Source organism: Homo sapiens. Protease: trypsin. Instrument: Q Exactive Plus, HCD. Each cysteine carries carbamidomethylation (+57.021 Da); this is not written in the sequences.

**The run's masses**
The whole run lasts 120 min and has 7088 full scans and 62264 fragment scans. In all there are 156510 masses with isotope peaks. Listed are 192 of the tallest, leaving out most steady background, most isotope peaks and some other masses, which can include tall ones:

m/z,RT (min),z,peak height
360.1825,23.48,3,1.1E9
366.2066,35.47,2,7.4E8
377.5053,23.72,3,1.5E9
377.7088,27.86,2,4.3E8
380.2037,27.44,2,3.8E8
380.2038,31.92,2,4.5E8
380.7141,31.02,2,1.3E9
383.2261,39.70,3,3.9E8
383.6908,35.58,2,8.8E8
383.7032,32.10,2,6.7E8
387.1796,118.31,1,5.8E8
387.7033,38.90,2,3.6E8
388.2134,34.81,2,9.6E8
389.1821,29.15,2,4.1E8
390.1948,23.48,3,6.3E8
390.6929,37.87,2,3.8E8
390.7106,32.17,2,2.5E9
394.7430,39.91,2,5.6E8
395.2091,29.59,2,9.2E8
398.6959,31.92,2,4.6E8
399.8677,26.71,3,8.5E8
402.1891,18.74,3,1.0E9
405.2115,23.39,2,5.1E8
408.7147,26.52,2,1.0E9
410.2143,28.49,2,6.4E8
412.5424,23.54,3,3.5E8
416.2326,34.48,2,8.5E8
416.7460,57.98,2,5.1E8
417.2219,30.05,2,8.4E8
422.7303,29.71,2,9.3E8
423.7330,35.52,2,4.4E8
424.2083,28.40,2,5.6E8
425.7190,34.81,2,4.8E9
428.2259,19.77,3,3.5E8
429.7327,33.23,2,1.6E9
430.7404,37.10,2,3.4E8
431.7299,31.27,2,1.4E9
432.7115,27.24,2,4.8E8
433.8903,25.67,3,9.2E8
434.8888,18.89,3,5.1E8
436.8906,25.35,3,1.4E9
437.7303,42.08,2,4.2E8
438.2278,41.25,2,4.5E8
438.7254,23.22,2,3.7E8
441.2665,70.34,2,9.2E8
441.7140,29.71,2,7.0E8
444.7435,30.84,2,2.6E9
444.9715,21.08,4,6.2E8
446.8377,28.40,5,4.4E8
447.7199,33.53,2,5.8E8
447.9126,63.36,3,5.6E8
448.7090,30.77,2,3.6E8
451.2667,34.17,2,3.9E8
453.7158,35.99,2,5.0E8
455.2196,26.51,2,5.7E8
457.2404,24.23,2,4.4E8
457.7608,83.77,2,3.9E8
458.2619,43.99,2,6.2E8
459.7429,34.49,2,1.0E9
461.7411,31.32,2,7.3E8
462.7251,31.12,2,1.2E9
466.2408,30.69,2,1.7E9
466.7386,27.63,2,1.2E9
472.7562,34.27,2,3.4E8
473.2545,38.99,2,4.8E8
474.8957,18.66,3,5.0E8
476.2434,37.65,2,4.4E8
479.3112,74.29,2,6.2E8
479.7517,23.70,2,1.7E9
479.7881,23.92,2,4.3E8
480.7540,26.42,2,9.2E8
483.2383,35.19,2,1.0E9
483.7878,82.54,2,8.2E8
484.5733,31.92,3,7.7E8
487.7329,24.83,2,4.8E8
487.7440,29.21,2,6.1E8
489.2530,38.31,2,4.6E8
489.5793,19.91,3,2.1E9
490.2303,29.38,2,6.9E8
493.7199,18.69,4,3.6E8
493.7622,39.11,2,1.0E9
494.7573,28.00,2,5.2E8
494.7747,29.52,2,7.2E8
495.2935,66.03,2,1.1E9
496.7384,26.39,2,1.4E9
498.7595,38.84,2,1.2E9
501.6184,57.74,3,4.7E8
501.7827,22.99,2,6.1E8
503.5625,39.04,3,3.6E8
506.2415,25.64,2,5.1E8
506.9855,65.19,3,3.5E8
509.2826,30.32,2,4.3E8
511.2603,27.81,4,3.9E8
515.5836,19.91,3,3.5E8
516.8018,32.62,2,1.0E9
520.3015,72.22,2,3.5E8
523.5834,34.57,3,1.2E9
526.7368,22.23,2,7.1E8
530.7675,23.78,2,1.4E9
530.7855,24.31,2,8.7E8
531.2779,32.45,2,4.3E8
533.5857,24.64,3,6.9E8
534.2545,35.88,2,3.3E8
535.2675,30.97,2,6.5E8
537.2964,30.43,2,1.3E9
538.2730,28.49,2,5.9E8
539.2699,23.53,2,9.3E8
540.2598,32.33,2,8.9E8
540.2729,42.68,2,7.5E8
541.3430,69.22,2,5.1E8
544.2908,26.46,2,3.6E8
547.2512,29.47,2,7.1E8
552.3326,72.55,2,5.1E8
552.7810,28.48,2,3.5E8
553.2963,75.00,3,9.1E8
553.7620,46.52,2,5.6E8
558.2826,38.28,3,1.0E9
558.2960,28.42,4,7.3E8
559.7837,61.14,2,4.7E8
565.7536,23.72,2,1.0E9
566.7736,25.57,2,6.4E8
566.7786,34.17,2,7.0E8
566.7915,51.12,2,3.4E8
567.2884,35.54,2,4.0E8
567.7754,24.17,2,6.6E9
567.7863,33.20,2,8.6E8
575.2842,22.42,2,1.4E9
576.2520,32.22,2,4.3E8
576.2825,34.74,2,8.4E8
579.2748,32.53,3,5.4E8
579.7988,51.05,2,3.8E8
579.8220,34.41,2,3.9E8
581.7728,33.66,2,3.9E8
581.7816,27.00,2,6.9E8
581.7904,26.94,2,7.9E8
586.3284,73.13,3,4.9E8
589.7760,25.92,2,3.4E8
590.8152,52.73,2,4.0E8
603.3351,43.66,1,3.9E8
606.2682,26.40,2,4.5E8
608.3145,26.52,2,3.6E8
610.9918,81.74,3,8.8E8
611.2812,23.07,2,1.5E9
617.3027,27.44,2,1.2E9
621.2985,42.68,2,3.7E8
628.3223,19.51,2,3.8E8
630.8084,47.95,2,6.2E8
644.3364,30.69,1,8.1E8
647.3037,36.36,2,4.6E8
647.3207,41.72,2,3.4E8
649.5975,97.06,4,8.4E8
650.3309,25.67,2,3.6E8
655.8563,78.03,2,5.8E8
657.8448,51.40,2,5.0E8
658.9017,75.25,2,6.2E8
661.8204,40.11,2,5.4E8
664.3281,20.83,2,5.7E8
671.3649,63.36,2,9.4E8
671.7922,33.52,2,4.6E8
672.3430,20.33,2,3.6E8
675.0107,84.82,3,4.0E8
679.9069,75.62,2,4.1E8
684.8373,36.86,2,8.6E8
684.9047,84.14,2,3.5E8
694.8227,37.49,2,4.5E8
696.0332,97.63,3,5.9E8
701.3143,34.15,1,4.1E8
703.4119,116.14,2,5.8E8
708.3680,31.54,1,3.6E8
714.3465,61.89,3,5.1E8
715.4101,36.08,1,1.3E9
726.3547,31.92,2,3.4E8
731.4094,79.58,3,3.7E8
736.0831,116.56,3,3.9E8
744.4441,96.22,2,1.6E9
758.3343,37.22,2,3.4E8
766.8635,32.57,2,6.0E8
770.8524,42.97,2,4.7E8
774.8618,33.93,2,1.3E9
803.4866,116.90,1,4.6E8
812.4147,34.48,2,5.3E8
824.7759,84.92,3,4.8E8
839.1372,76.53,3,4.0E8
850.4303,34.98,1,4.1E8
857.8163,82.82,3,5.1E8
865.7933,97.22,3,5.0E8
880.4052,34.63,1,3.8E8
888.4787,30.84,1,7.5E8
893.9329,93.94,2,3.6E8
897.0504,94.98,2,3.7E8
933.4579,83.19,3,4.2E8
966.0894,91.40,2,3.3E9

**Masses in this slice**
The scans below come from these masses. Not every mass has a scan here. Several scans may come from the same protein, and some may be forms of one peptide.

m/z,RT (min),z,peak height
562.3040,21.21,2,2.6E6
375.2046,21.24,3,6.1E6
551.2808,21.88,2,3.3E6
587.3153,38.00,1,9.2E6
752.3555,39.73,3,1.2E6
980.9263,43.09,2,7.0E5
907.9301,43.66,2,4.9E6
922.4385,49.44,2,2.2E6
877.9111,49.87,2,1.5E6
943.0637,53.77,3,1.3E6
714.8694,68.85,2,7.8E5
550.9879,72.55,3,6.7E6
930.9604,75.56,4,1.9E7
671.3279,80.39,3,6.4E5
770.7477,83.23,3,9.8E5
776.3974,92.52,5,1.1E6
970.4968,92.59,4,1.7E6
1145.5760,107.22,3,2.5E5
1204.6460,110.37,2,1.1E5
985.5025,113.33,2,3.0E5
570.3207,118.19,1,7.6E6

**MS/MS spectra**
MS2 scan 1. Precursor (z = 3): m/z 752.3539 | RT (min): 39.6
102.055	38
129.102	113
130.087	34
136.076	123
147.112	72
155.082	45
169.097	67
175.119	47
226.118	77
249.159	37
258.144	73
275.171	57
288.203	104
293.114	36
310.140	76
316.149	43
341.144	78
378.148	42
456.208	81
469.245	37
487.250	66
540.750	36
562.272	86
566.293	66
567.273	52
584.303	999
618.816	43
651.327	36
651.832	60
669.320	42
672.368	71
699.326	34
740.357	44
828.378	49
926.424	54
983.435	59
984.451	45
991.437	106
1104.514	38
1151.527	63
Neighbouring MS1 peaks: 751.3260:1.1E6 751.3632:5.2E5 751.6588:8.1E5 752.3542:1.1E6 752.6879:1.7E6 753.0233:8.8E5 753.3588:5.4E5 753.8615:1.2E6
Annotation: [(584.303, "y5"), (136.076, "imm(Y)"), (129.102, "y1-H2O"), (991.437, "y8"), (341.144, "b3"), (226.118, "b2"), (310.140, "internal-DPP"), (258.144, "y2-NH3"), (147.112, "y1"), (169.097, "internal-PA"), (487.250, "y4"), (566.293, "y5-H2O"), (1151.527, "b12"), (983.435, "b10"), (275.171, "y2"), (926.424, "b9"), (567.273, "y5-NH3"), (828.378, "y7"), (155.082, "internal-GP"), (740.357, "b7"), (669.320, "b6"), (1104.514, "y9"), (102.055, "imm(E)"), (469.245, "b4"), (293.114, "internal-YE"), (540.750, "b11++"), (699.326, "y6"), (130.087, "y1-NH3")]
Potential peptides:
1. KN(-17.03)DKEAAGEGPALYEDPPDQK: fair
Source protein: DNA repair nuclease/redox regulator APEX1 (APEX1, P27695), if the peptide is right

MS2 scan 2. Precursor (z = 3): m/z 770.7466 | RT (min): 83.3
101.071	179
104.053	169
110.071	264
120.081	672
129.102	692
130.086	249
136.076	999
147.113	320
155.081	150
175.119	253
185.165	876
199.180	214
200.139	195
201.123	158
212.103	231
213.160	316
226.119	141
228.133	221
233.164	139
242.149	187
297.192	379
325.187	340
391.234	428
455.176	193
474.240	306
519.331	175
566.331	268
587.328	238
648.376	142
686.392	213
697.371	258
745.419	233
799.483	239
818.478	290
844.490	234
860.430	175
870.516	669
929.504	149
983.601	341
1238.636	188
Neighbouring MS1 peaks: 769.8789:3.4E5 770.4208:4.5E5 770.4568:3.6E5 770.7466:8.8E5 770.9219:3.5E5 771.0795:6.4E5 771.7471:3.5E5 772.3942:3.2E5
Annotation: [(136.076, "imm(Y)"), (185.165, "a2"), (129.102, "y1-H2O"), (120.081, "imm(F)"), (391.234, "y3"), (325.187, "internal-LPGG"), (147.113, "y1"), (213.160, "b2"), (818.478, "y7"), (566.331, "internal-PGGILQ"), (130.086, "y1-NH3"), (212.103, "internal-PGG"), (228.133, "internal-GGI"), (1238.636, "y10"), (242.149, "internal-LQ"), (101.071, "imm(Q)"), (519.331, "y4"), (104.053, "imm(M)"), (155.081, "internal-PG"), (929.504, "y8-NH3"), (648.376, "y5")]
Potential peptides:
1. VLPGGILQMYYEQGLEKPFK: good
Source protein: Stonin-1 (STON1, Q9Y6Q2)

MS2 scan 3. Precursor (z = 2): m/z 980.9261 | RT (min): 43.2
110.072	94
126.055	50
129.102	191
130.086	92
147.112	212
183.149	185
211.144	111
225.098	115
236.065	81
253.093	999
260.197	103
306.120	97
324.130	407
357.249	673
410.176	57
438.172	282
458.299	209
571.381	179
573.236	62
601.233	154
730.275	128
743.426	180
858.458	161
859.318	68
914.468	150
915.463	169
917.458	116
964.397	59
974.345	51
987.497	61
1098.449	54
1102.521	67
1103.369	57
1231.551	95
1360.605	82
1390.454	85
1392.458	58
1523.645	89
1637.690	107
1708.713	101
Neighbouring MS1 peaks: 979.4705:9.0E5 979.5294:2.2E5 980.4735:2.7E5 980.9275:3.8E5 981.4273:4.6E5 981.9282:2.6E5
Annotation: [(253.093, "b2"), (357.249, "y3"), (324.130, "b3"), (438.172, "b4"), (147.112, "y1"), (458.299, "y4"), (129.102, "y1-H2O"), (183.149, "internal-PI-CO"), (743.426, "y7"), (571.381, "y5"), (858.458, "y8"), (601.233, "b5"), (730.275, "b6"), (225.098, "a2"), (211.144, "internal-PI"), (260.197, "y2"), (306.120, "b3-H2O"), (110.072, "imm(H)"), (130.086, "y1-NH3"), (1390.454, "b12"), (1360.605, "y12"), (859.318, "b7"), (1102.521, "y10"), (573.236, "a5"), (987.497, "y9"), (410.176, "a4"), (974.345, "b8")]
Potential peptides:
1. DHANYEEDEN(+0.98)GDITPIK: firm
Source protein: M-phase phosphoprotein 6 (MPHOSPH6, Q99547)

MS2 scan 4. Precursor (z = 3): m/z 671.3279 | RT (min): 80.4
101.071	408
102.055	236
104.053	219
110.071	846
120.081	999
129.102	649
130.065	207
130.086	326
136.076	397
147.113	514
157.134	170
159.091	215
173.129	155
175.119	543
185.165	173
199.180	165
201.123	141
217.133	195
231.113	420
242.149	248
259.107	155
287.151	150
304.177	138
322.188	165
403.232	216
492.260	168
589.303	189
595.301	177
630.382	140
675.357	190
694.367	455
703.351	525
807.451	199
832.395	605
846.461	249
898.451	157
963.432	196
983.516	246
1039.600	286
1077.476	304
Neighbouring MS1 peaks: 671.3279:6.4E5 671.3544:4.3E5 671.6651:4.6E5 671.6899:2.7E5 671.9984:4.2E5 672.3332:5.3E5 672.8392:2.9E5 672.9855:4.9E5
Annotation: [(110.071, "imm(H)"), (832.395, "y6"), (175.119, "y1"), (703.351, "y5"), (694.367, "b6"), (101.071, "imm(Q)"), (1077.476, "y8"), (242.149, "internal-LQ"), (102.055, "imm(E)"), (104.053, "imm(M)"), (403.232, "y3"), (159.091, "imm(W)"), (807.451, "b7"), (963.432, "y7"), (589.303, "y4"), (595.301, "b5"), (157.134, "a2"), (322.188, "b3"), (304.177, "b3-H2O")]
Potential peptides:
1. LAHSWVLQNMENWVER: good
Source protein: Ubiquitin carboxyl-terminal hydrolase 34 (USP34, Q70CQ2)

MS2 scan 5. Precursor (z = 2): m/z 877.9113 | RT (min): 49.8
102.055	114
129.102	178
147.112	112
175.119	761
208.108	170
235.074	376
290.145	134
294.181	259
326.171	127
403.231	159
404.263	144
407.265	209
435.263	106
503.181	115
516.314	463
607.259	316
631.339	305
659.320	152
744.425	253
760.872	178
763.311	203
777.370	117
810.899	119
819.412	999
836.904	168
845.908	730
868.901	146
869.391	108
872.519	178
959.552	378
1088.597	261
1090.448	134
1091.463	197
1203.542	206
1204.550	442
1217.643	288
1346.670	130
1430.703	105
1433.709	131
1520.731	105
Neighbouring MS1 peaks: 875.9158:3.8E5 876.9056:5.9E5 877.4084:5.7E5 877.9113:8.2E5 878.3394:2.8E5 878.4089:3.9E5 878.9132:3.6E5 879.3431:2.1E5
Annotation: [(175.119, "y1"), (845.908, "precursor-CH4SO++"), (516.314, "y4"), (959.552, "y8"), (235.074, "b2"), (631.339, "y5"), (1217.643, "y10"), (1088.597, "y9"), (744.425, "y6"), (872.519, "y7"), (760.872, "y13++"), (403.231, "y3"), (868.901, "precursor-H2O++"), (290.145, "y2"), (1433.709, "y12"), (1346.670, "y11"), (102.055, "imm(E)"), (869.391, "precursor-NH3++"), (1520.731, "y13")]
Potential peptides:
1. M(+15.99)SSSEEESKIDLLDR: firm
Source protein: Tyrosine--tRNA ligase, cytoplasmic (YARS1, P54577)

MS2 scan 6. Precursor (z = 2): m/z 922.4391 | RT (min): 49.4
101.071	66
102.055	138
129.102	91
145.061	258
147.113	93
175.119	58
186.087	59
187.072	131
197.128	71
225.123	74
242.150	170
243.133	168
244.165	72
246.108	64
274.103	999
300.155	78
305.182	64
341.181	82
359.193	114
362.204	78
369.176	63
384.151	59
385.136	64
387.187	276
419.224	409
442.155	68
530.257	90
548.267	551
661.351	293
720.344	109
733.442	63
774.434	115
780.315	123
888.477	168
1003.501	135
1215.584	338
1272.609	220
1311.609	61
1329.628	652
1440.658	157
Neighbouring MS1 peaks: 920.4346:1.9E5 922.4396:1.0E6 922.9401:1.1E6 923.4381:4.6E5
Annotation: [(274.103, "b3"), (1329.628, "y14"), (548.267, "y6"), (419.224, "y5"), (1215.584, "y12"), (661.351, "y7"), (387.187, "b4"), (145.061, "b2"), (1272.609, "y13"), (242.150, "internal-LQ"), (888.477, "y9"), (243.133, "internal-EL"), (1440.658, "y15-NH3"), (102.055, "imm(E)"), (1003.501, "y10"), (187.072, "internal-GE"), (774.434, "y8"), (359.193, "a4"), (720.344, "y15-H2O++"), (147.113, "y1"), (129.102, "y1-H2O"), (530.257, "y6-H2O"), (300.155, "internal-GEL"), (362.204, "y4"), (225.123, "internal-EL-H2O"), (442.155, "internal-PDDN"), (101.071, "imm(Q)"), (305.182, "y3"), (385.136, "internal-GPDD"), (246.108, "a3"), (369.176, "b4-H2O"), (1311.609, "y14-H2O"), (186.087, "internal-QG")]
Potential peptides:
1. SGELQGGPDDNLIEGGGTK: firm
Source protein: Exocyst complex component 4 (EXOC4, Q96A65)

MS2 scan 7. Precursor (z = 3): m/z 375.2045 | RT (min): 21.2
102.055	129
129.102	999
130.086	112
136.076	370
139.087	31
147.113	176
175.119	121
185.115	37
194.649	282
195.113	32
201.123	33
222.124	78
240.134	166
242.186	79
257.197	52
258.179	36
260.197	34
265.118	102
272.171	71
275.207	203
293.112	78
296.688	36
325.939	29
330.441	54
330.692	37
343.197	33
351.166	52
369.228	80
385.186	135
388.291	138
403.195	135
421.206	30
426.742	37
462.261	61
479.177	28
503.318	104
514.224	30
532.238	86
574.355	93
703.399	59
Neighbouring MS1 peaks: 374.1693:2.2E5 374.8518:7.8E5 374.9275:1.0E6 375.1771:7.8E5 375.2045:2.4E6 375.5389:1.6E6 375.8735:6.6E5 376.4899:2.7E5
Annotation: [(129.102, "y1-H2O"), (136.076, "imm(Y)"), (194.649, "y3++"), (275.207, "y2"), (147.113, "y1"), (240.134, "b2-H2O"), (388.291, "y3"), (403.195, "b3-H2O"), (102.055, "a1"), (130.086, "y1-NH3"), (503.318, "y4"), (265.118, "internal-YE-CO"), (574.355, "y5"), (532.238, "b4-H2O"), (242.186, "internal-LK"), (293.112, "internal-YE"), (703.399, "y6"), (257.197, "y2-H2O"), (258.179, "y2-NH3"), (343.197, "y6-H2O++"), (421.206, "b3"), (479.177, "internal-YEAD")]
Potential peptides:
1. EKYEADLKK: firm
Source protein: CCR4-NOT transcription complex subunit 3 (CNOT3, O75175)

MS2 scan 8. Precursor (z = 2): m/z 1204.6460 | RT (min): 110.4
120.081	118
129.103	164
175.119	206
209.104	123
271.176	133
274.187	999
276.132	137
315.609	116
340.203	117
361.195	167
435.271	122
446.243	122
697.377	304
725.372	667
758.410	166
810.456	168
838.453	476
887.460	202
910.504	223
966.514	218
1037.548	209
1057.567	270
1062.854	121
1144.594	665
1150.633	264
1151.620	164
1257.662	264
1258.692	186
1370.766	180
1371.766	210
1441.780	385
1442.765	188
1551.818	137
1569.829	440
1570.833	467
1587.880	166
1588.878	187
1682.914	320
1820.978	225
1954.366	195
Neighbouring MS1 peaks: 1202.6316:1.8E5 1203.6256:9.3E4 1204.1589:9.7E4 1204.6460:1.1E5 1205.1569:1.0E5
Annotation: [(274.187, "y2"), (725.372, "b7"), (1144.594, "y11"), (838.453, "b8"), (1570.833, "y15 M+1"), (1569.829, "y15"), (1441.780, "y14"), (1682.914, "y16"), (697.377, "a7"), (1057.567, "y10"), (1257.662, "y12"), (1150.633, "b11"), (910.504, "y17++"), (966.514, "b9"), (1371.766, "y13 M+1"), (1037.548, "b10"), (175.119, "y1"), (887.460, "y8"), (1370.766, "y13"), (810.456, "a8"), (758.410, "y7"), (1551.818, "y15-H2O"), (276.132, "b3"), (209.104, "internal-AH"), (435.271, "internal-LAHI"), (446.243, "y4"), (120.081, "imm(F)")]
Potential peptides:
1. FGAQLAHIQALISGIEAQLGDVR isolated at M+1: good
Source protein: Keratin, type I cytoskeletal 19 (KRT19, P08727) (or a close relative)

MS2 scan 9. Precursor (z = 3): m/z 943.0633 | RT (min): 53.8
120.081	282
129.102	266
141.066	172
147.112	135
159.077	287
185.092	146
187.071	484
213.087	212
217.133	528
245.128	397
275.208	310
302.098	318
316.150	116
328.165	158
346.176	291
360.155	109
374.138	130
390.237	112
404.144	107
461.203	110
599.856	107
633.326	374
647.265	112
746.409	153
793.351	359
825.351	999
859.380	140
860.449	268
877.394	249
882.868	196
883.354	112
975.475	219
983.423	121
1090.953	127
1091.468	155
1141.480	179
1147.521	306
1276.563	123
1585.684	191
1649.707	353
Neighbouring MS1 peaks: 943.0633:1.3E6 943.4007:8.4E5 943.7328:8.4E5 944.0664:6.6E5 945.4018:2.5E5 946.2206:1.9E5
Annotation: [(825.351, "y15++"), (217.133, "internal-PF-CO"), (187.071, "b2"), (245.128, "internal-PF"), (633.326, "y6"), (793.351, "y15-CH4SO++"), (1649.707, "y15"), (302.098, "b3"), (275.208, "y2"), (1147.521, "y11"), (346.176, "internal-PFT"), (159.077, "a2"), (120.081, "imm(F)"), (860.449, "y8"), (129.102, "y1-H2O"), (975.475, "y9"), (213.087, "internal-DP"), (882.868, "y16++"), (1141.480, "y21++"), (328.165, "internal-PFT-H2O"), (746.409, "y7"), (185.092, "internal-DP-CO"), (147.112, "y1"), (374.138, "internal-PEM(+15.99)"), (1090.953, "y20++"), (1276.563, "y12"), (316.150, "internal-TVD"), (647.265, "b6"), (390.237, "y3"), (461.203, "internal-DPFT"), (360.155, "internal-DPF")]
Potential peptides:
1. GEDPFTSETVDPEM(+15.99)EGDDNLGGEDKK: firm
Source protein: A-kinase anchor protein 8 (AKAP8, O43823)

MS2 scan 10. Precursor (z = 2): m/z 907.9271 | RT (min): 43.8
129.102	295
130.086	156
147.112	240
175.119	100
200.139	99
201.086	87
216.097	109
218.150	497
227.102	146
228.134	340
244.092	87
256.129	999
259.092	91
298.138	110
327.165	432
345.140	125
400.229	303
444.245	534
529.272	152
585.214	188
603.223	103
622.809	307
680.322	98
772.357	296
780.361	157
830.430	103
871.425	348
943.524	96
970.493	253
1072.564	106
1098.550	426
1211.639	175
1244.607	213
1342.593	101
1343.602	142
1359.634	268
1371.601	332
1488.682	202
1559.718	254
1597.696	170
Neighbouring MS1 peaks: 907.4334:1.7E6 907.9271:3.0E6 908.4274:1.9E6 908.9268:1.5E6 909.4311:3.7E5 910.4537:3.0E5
Annotation: [(256.129, "b3"), (444.245, "y4"), (218.150, "y2"), (327.165, "b4"), (228.134, "a3"), (1371.601, "b13"), (622.809, "y11++"), (129.102, "y1-H2O"), (1359.634, "y12"), (1559.718, "y14"), (147.112, "y1"), (1244.607, "y11"), (1488.682, "y13"), (1597.696, "b15"), (780.361, "y14++"), (130.086, "y1-NH3"), (227.102, "internal-EP"), (1343.602, "a13"), (298.138, "internal-PEA"), (1072.564, "y9"), (830.430, "y7"), (200.139, "y2-H2O"), (680.322, "y12++"), (943.524, "y8"), (201.086, "internal-AE")]
Potential peptides:
1. (+27.99)-GAVAEDGDELRTEPEAK: good
Source protein: DNA repair nuclease/redox regulator APEX1 (APEX1, P27695)

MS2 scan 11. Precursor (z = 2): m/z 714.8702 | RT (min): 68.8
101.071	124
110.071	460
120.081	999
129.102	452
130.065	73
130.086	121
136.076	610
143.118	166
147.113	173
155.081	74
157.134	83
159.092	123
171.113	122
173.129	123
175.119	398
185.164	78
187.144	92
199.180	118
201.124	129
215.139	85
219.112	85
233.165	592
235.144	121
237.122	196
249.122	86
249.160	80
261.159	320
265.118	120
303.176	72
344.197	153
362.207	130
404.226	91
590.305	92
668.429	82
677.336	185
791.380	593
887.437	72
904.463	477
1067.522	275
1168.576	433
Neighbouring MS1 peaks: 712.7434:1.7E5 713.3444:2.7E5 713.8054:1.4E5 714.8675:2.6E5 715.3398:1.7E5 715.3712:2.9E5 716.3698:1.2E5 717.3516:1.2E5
Annotation: [(120.081, "imm(F)"), (136.076, "imm(Y)"), (791.380, "y6"), (233.165, "a2"), (904.463, "y7"), (1168.576, "y9"), (175.119, "y1"), (261.159, "b2"), (1067.522, "y8"), (237.122, "internal-TY-CO"), (677.336, "y5"), (344.197, "b3-H2O"), (362.207, "b3"), (101.071, "imm(Q)"), (159.092, "imm(W)"), (265.118, "internal-TY"), (590.305, "y4"), (404.226, "y3"), (249.122, "internal-FT"), (887.437, "y7-NH3"), (303.176, "y2")]
Potential peptides:
1. IFTYINSWTQR: firm
Source protein: Ubiquitin carboxyl-terminal hydrolase 34 (USP34, Q70CQ2)

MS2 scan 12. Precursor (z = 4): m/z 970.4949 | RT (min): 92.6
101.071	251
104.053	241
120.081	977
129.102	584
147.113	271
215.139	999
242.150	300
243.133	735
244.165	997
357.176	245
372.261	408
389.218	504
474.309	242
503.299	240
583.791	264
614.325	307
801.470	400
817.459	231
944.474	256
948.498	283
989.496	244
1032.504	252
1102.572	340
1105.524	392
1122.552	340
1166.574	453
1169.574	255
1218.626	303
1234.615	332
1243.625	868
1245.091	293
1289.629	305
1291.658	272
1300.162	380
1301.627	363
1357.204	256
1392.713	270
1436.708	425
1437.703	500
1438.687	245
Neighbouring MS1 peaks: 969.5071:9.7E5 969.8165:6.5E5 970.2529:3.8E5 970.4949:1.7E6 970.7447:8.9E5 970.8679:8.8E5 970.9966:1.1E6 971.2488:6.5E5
Annotation: [(215.139, "a2"), (244.165, "y2"), (1243.625, "b23++"), (243.133, "b2"), (129.102, "y1-H2O"), (1166.574, "y10"), (372.261, "y3"), (801.470, "y7"), (1300.162, "b24++"), (1102.572, "y10-CH4SO"), (1234.615, "b23-H2O++"), (242.150, "internal-IQ"), (948.498, "y8"), (1291.658, "b24-NH3++"), (147.113, "y1"), (1392.713, "b12"), (583.791, "y10++"), (1169.574, "b32+++"), (101.071, "imm(Q)"), (357.176, "internal-IQD"), (989.496, "y27+++"), (104.053, "imm(M)"), (503.299, "y4")]
Potential peptides:
1. EIIQDVTLHDLDVANARPQGGQDILSMM(+15.99)GQLMKPK isolated at M+1: fair
2. EIIQDVTLHDLDVAN(+0.98)ARPQGGQDILSMM(+15.99)GQLMKPK: speculative
Source protein: RuvB-like 1 (RUVBL1, Q9Y265), if the peptide is right

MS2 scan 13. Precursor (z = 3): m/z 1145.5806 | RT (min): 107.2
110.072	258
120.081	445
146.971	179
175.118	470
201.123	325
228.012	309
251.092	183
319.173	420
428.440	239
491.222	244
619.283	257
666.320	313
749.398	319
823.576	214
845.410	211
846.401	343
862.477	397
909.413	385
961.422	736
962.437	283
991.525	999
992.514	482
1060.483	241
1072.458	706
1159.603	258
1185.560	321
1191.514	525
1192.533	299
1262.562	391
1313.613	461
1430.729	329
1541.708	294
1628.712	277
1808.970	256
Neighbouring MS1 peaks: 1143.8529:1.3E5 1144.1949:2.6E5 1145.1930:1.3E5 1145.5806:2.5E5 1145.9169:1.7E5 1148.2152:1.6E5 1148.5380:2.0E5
Annotation: [(991.525, "b10"), (961.422, "y9"), (175.118, "y1"), (120.081, "imm(F)"), (319.173, "y3"), (862.477, "b9"), (1262.562, "y12"), (846.401, "y8"), (749.398, "b8"), (110.072, "imm(H)"), (1159.603, "b12"), (619.283, "y6"), (491.222, "y5"), (1060.483, "y10"), (845.410, "y16-H2O++")]
Potential peptides:
1. HADGLALALEPALASPAGAANFLAMVDNLQGDSGR isolated at M+1: good
Source protein: Beta-secretase 2 (BACE2, Q9Y5Z0)

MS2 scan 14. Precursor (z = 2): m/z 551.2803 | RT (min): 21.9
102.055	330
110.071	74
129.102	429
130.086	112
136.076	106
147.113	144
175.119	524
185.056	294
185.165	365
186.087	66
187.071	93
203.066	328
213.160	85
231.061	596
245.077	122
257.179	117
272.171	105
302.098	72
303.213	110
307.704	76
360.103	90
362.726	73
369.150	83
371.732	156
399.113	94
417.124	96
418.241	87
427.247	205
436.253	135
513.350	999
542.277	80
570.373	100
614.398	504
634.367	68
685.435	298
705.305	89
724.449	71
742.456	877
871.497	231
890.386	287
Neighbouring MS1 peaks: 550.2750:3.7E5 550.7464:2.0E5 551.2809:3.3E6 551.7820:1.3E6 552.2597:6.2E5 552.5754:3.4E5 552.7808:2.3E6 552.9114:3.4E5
Annotation: [(513.350, "y4"), (742.456, "y7"), (231.061, "b2"), (175.119, "y1"), (614.398, "y5"), (102.055, "imm(E)"), (203.066, "a2"), (685.435, "y6"), (871.497, "y8"), (427.247, "y8-H2O++"), (371.732, "y7++"), (436.253, "y8++"), (245.077, "internal-DE"), (303.213, "y2"), (417.124, "b4"), (399.113, "b4-H2O"), (187.071, "internal-EG"), (360.103, "b3"), (542.277, "precursor-H2O++"), (307.704, "y5++"), (362.726, "y7-H2O++"), (302.098, "internal-DEG"), (724.449, "y7-H2O")]
Potential peptides:
1. DDEGATPIKR: firm
Source protein: Ubiquitin carboxyl-terminal hydrolase 34 (USP34, Q70CQ2)

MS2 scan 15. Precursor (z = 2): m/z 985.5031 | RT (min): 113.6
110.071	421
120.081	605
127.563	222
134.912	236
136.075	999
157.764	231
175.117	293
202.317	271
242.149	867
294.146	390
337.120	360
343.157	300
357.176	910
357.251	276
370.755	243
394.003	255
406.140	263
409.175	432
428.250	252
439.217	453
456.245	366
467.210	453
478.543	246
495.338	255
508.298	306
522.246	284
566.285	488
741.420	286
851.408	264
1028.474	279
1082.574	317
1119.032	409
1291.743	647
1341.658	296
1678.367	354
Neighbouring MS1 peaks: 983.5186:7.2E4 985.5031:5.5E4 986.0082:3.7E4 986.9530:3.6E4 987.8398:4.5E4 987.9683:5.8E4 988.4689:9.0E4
Annotation: [(136.075, "imm(Y)"), (357.176, "b3"), (242.149, "b2"), (439.217, "b4-NH3"), (409.175, "y3"), (294.146, "y2"), (456.245, "b4"), (851.408, "y7-CH4SO"), (428.250, "a4")]
Potential peptides:
1. IQDVLQMLLTEYLDM(+15.99)K isolated at M+1: tentative
2. IQDVLQ(+0.98)MLLTEYLDM(+15.99)K: speculative
Source protein: Exocyst complex component 4 (EXOC4, Q96A65), if the peptide is right

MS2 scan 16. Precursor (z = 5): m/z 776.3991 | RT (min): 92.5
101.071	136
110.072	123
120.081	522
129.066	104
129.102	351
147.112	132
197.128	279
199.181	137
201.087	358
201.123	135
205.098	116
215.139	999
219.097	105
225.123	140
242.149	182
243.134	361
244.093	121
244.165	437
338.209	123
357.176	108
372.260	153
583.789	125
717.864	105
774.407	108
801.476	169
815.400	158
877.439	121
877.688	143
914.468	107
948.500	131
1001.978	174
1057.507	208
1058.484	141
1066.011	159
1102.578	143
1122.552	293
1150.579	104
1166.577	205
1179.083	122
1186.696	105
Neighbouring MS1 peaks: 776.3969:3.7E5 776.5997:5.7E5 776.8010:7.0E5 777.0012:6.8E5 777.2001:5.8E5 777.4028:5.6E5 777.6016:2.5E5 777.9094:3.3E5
Annotation: [(215.139, "a2"), (244.165, "y2"), (243.134, "b2"), (129.102, "y1-H2O"), (1166.577, "y10"), (372.260, "y3"), (1102.578, "y10-CH4SO"), (225.123, "b2-H2O"), (101.071, "imm(Q)"), (147.112, "y1"), (948.500, "y8"), (583.789, "y10++"), (338.209, "b3-H2O"), (110.072, "imm(H)"), (357.176, "internal-IQD")]
Potential peptides:
1. EIIQDVTLHDLDVANARPQGGQDILSMM(+15.99)GQLMKPK: tentative
2. EIIQDVTLHDLDVANARPQGGQDILSMMGQLM(+15.99)KPK: speculative
3. EIIQDVTLHDLDVANARPQGGQDILSM(+15.99)MGQLMKPK: speculative
Source protein: RuvB-like 1 (RUVBL1, Q9Y265), if the peptide is right

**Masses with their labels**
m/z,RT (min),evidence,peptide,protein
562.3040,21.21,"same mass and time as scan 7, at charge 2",EKYEADLKK,CNOT3
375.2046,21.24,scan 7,EKYEADLKK,CNOT3
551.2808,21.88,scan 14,DDEGATPIKR,USP34
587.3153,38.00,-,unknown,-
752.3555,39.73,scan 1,KN(-17.03)DKEAAGEGPALYEDPPDQK (uncertain),"APEX1, if the peptide is right"
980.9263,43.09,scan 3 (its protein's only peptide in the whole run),DHANYEEDEN(+0.98)GDITPIK,MPHOSPH6 (rests on one peptide)
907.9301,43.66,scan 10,(+27.99)-GAVAEDGDELRTEPEAK,APEX1
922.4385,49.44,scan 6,SGELQGGPDDNLIEGGGTK,EXOC4
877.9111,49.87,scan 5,M(+15.99)SSSEEESKIDLLDR,YARS1
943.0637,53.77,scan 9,GEDPFTSETVDPEM(+15.99)EGDDNLGGEDKK,AKAP8
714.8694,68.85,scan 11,IFTYINSWTQR,USP34
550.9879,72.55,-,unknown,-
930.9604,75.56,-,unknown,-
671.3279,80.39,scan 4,LAHSWVLQNMENWVER,USP34
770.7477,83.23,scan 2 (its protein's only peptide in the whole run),VLPGGILQMYYEQGLEKPFK,STON1 (rests on one peptide)
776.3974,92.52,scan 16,EIIQDVTLHDLDVANARPQGGQDILSMM(+15.99)GQLMKPK (only a guess),"RUVBL1, if the peptide is right"
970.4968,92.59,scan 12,EIIQDVTLHDLDVANARPQGGQDILSMM(+15.99)GQLMKPK isolated at M+1 (uncertain),"RUVBL1, if the peptide is right"
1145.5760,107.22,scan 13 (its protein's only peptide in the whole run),HADGLALALEPALASPAGAANFLAMVDNLQGDSGR isolated at M+1,BACE2 (rests on one peptide)
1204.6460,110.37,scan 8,FGAQLAHIQALISGIEAQLGDVR isolated at M+1,KRT19 (or a close relative)
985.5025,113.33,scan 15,IQDVLQMLLTEYLDM(+15.99)K isolated at M+1 (uncertain),"EXOC4, if the peptide is right"
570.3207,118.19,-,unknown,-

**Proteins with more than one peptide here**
- Scans 4, 11 and 14: 3 peptides of Ubiquitin carboxyl-terminal hydrolase 34 (USP34, Q70CQ2). These scans cover residues 34-44, 2655-2670 and 3345-3354 of its 3546 residues.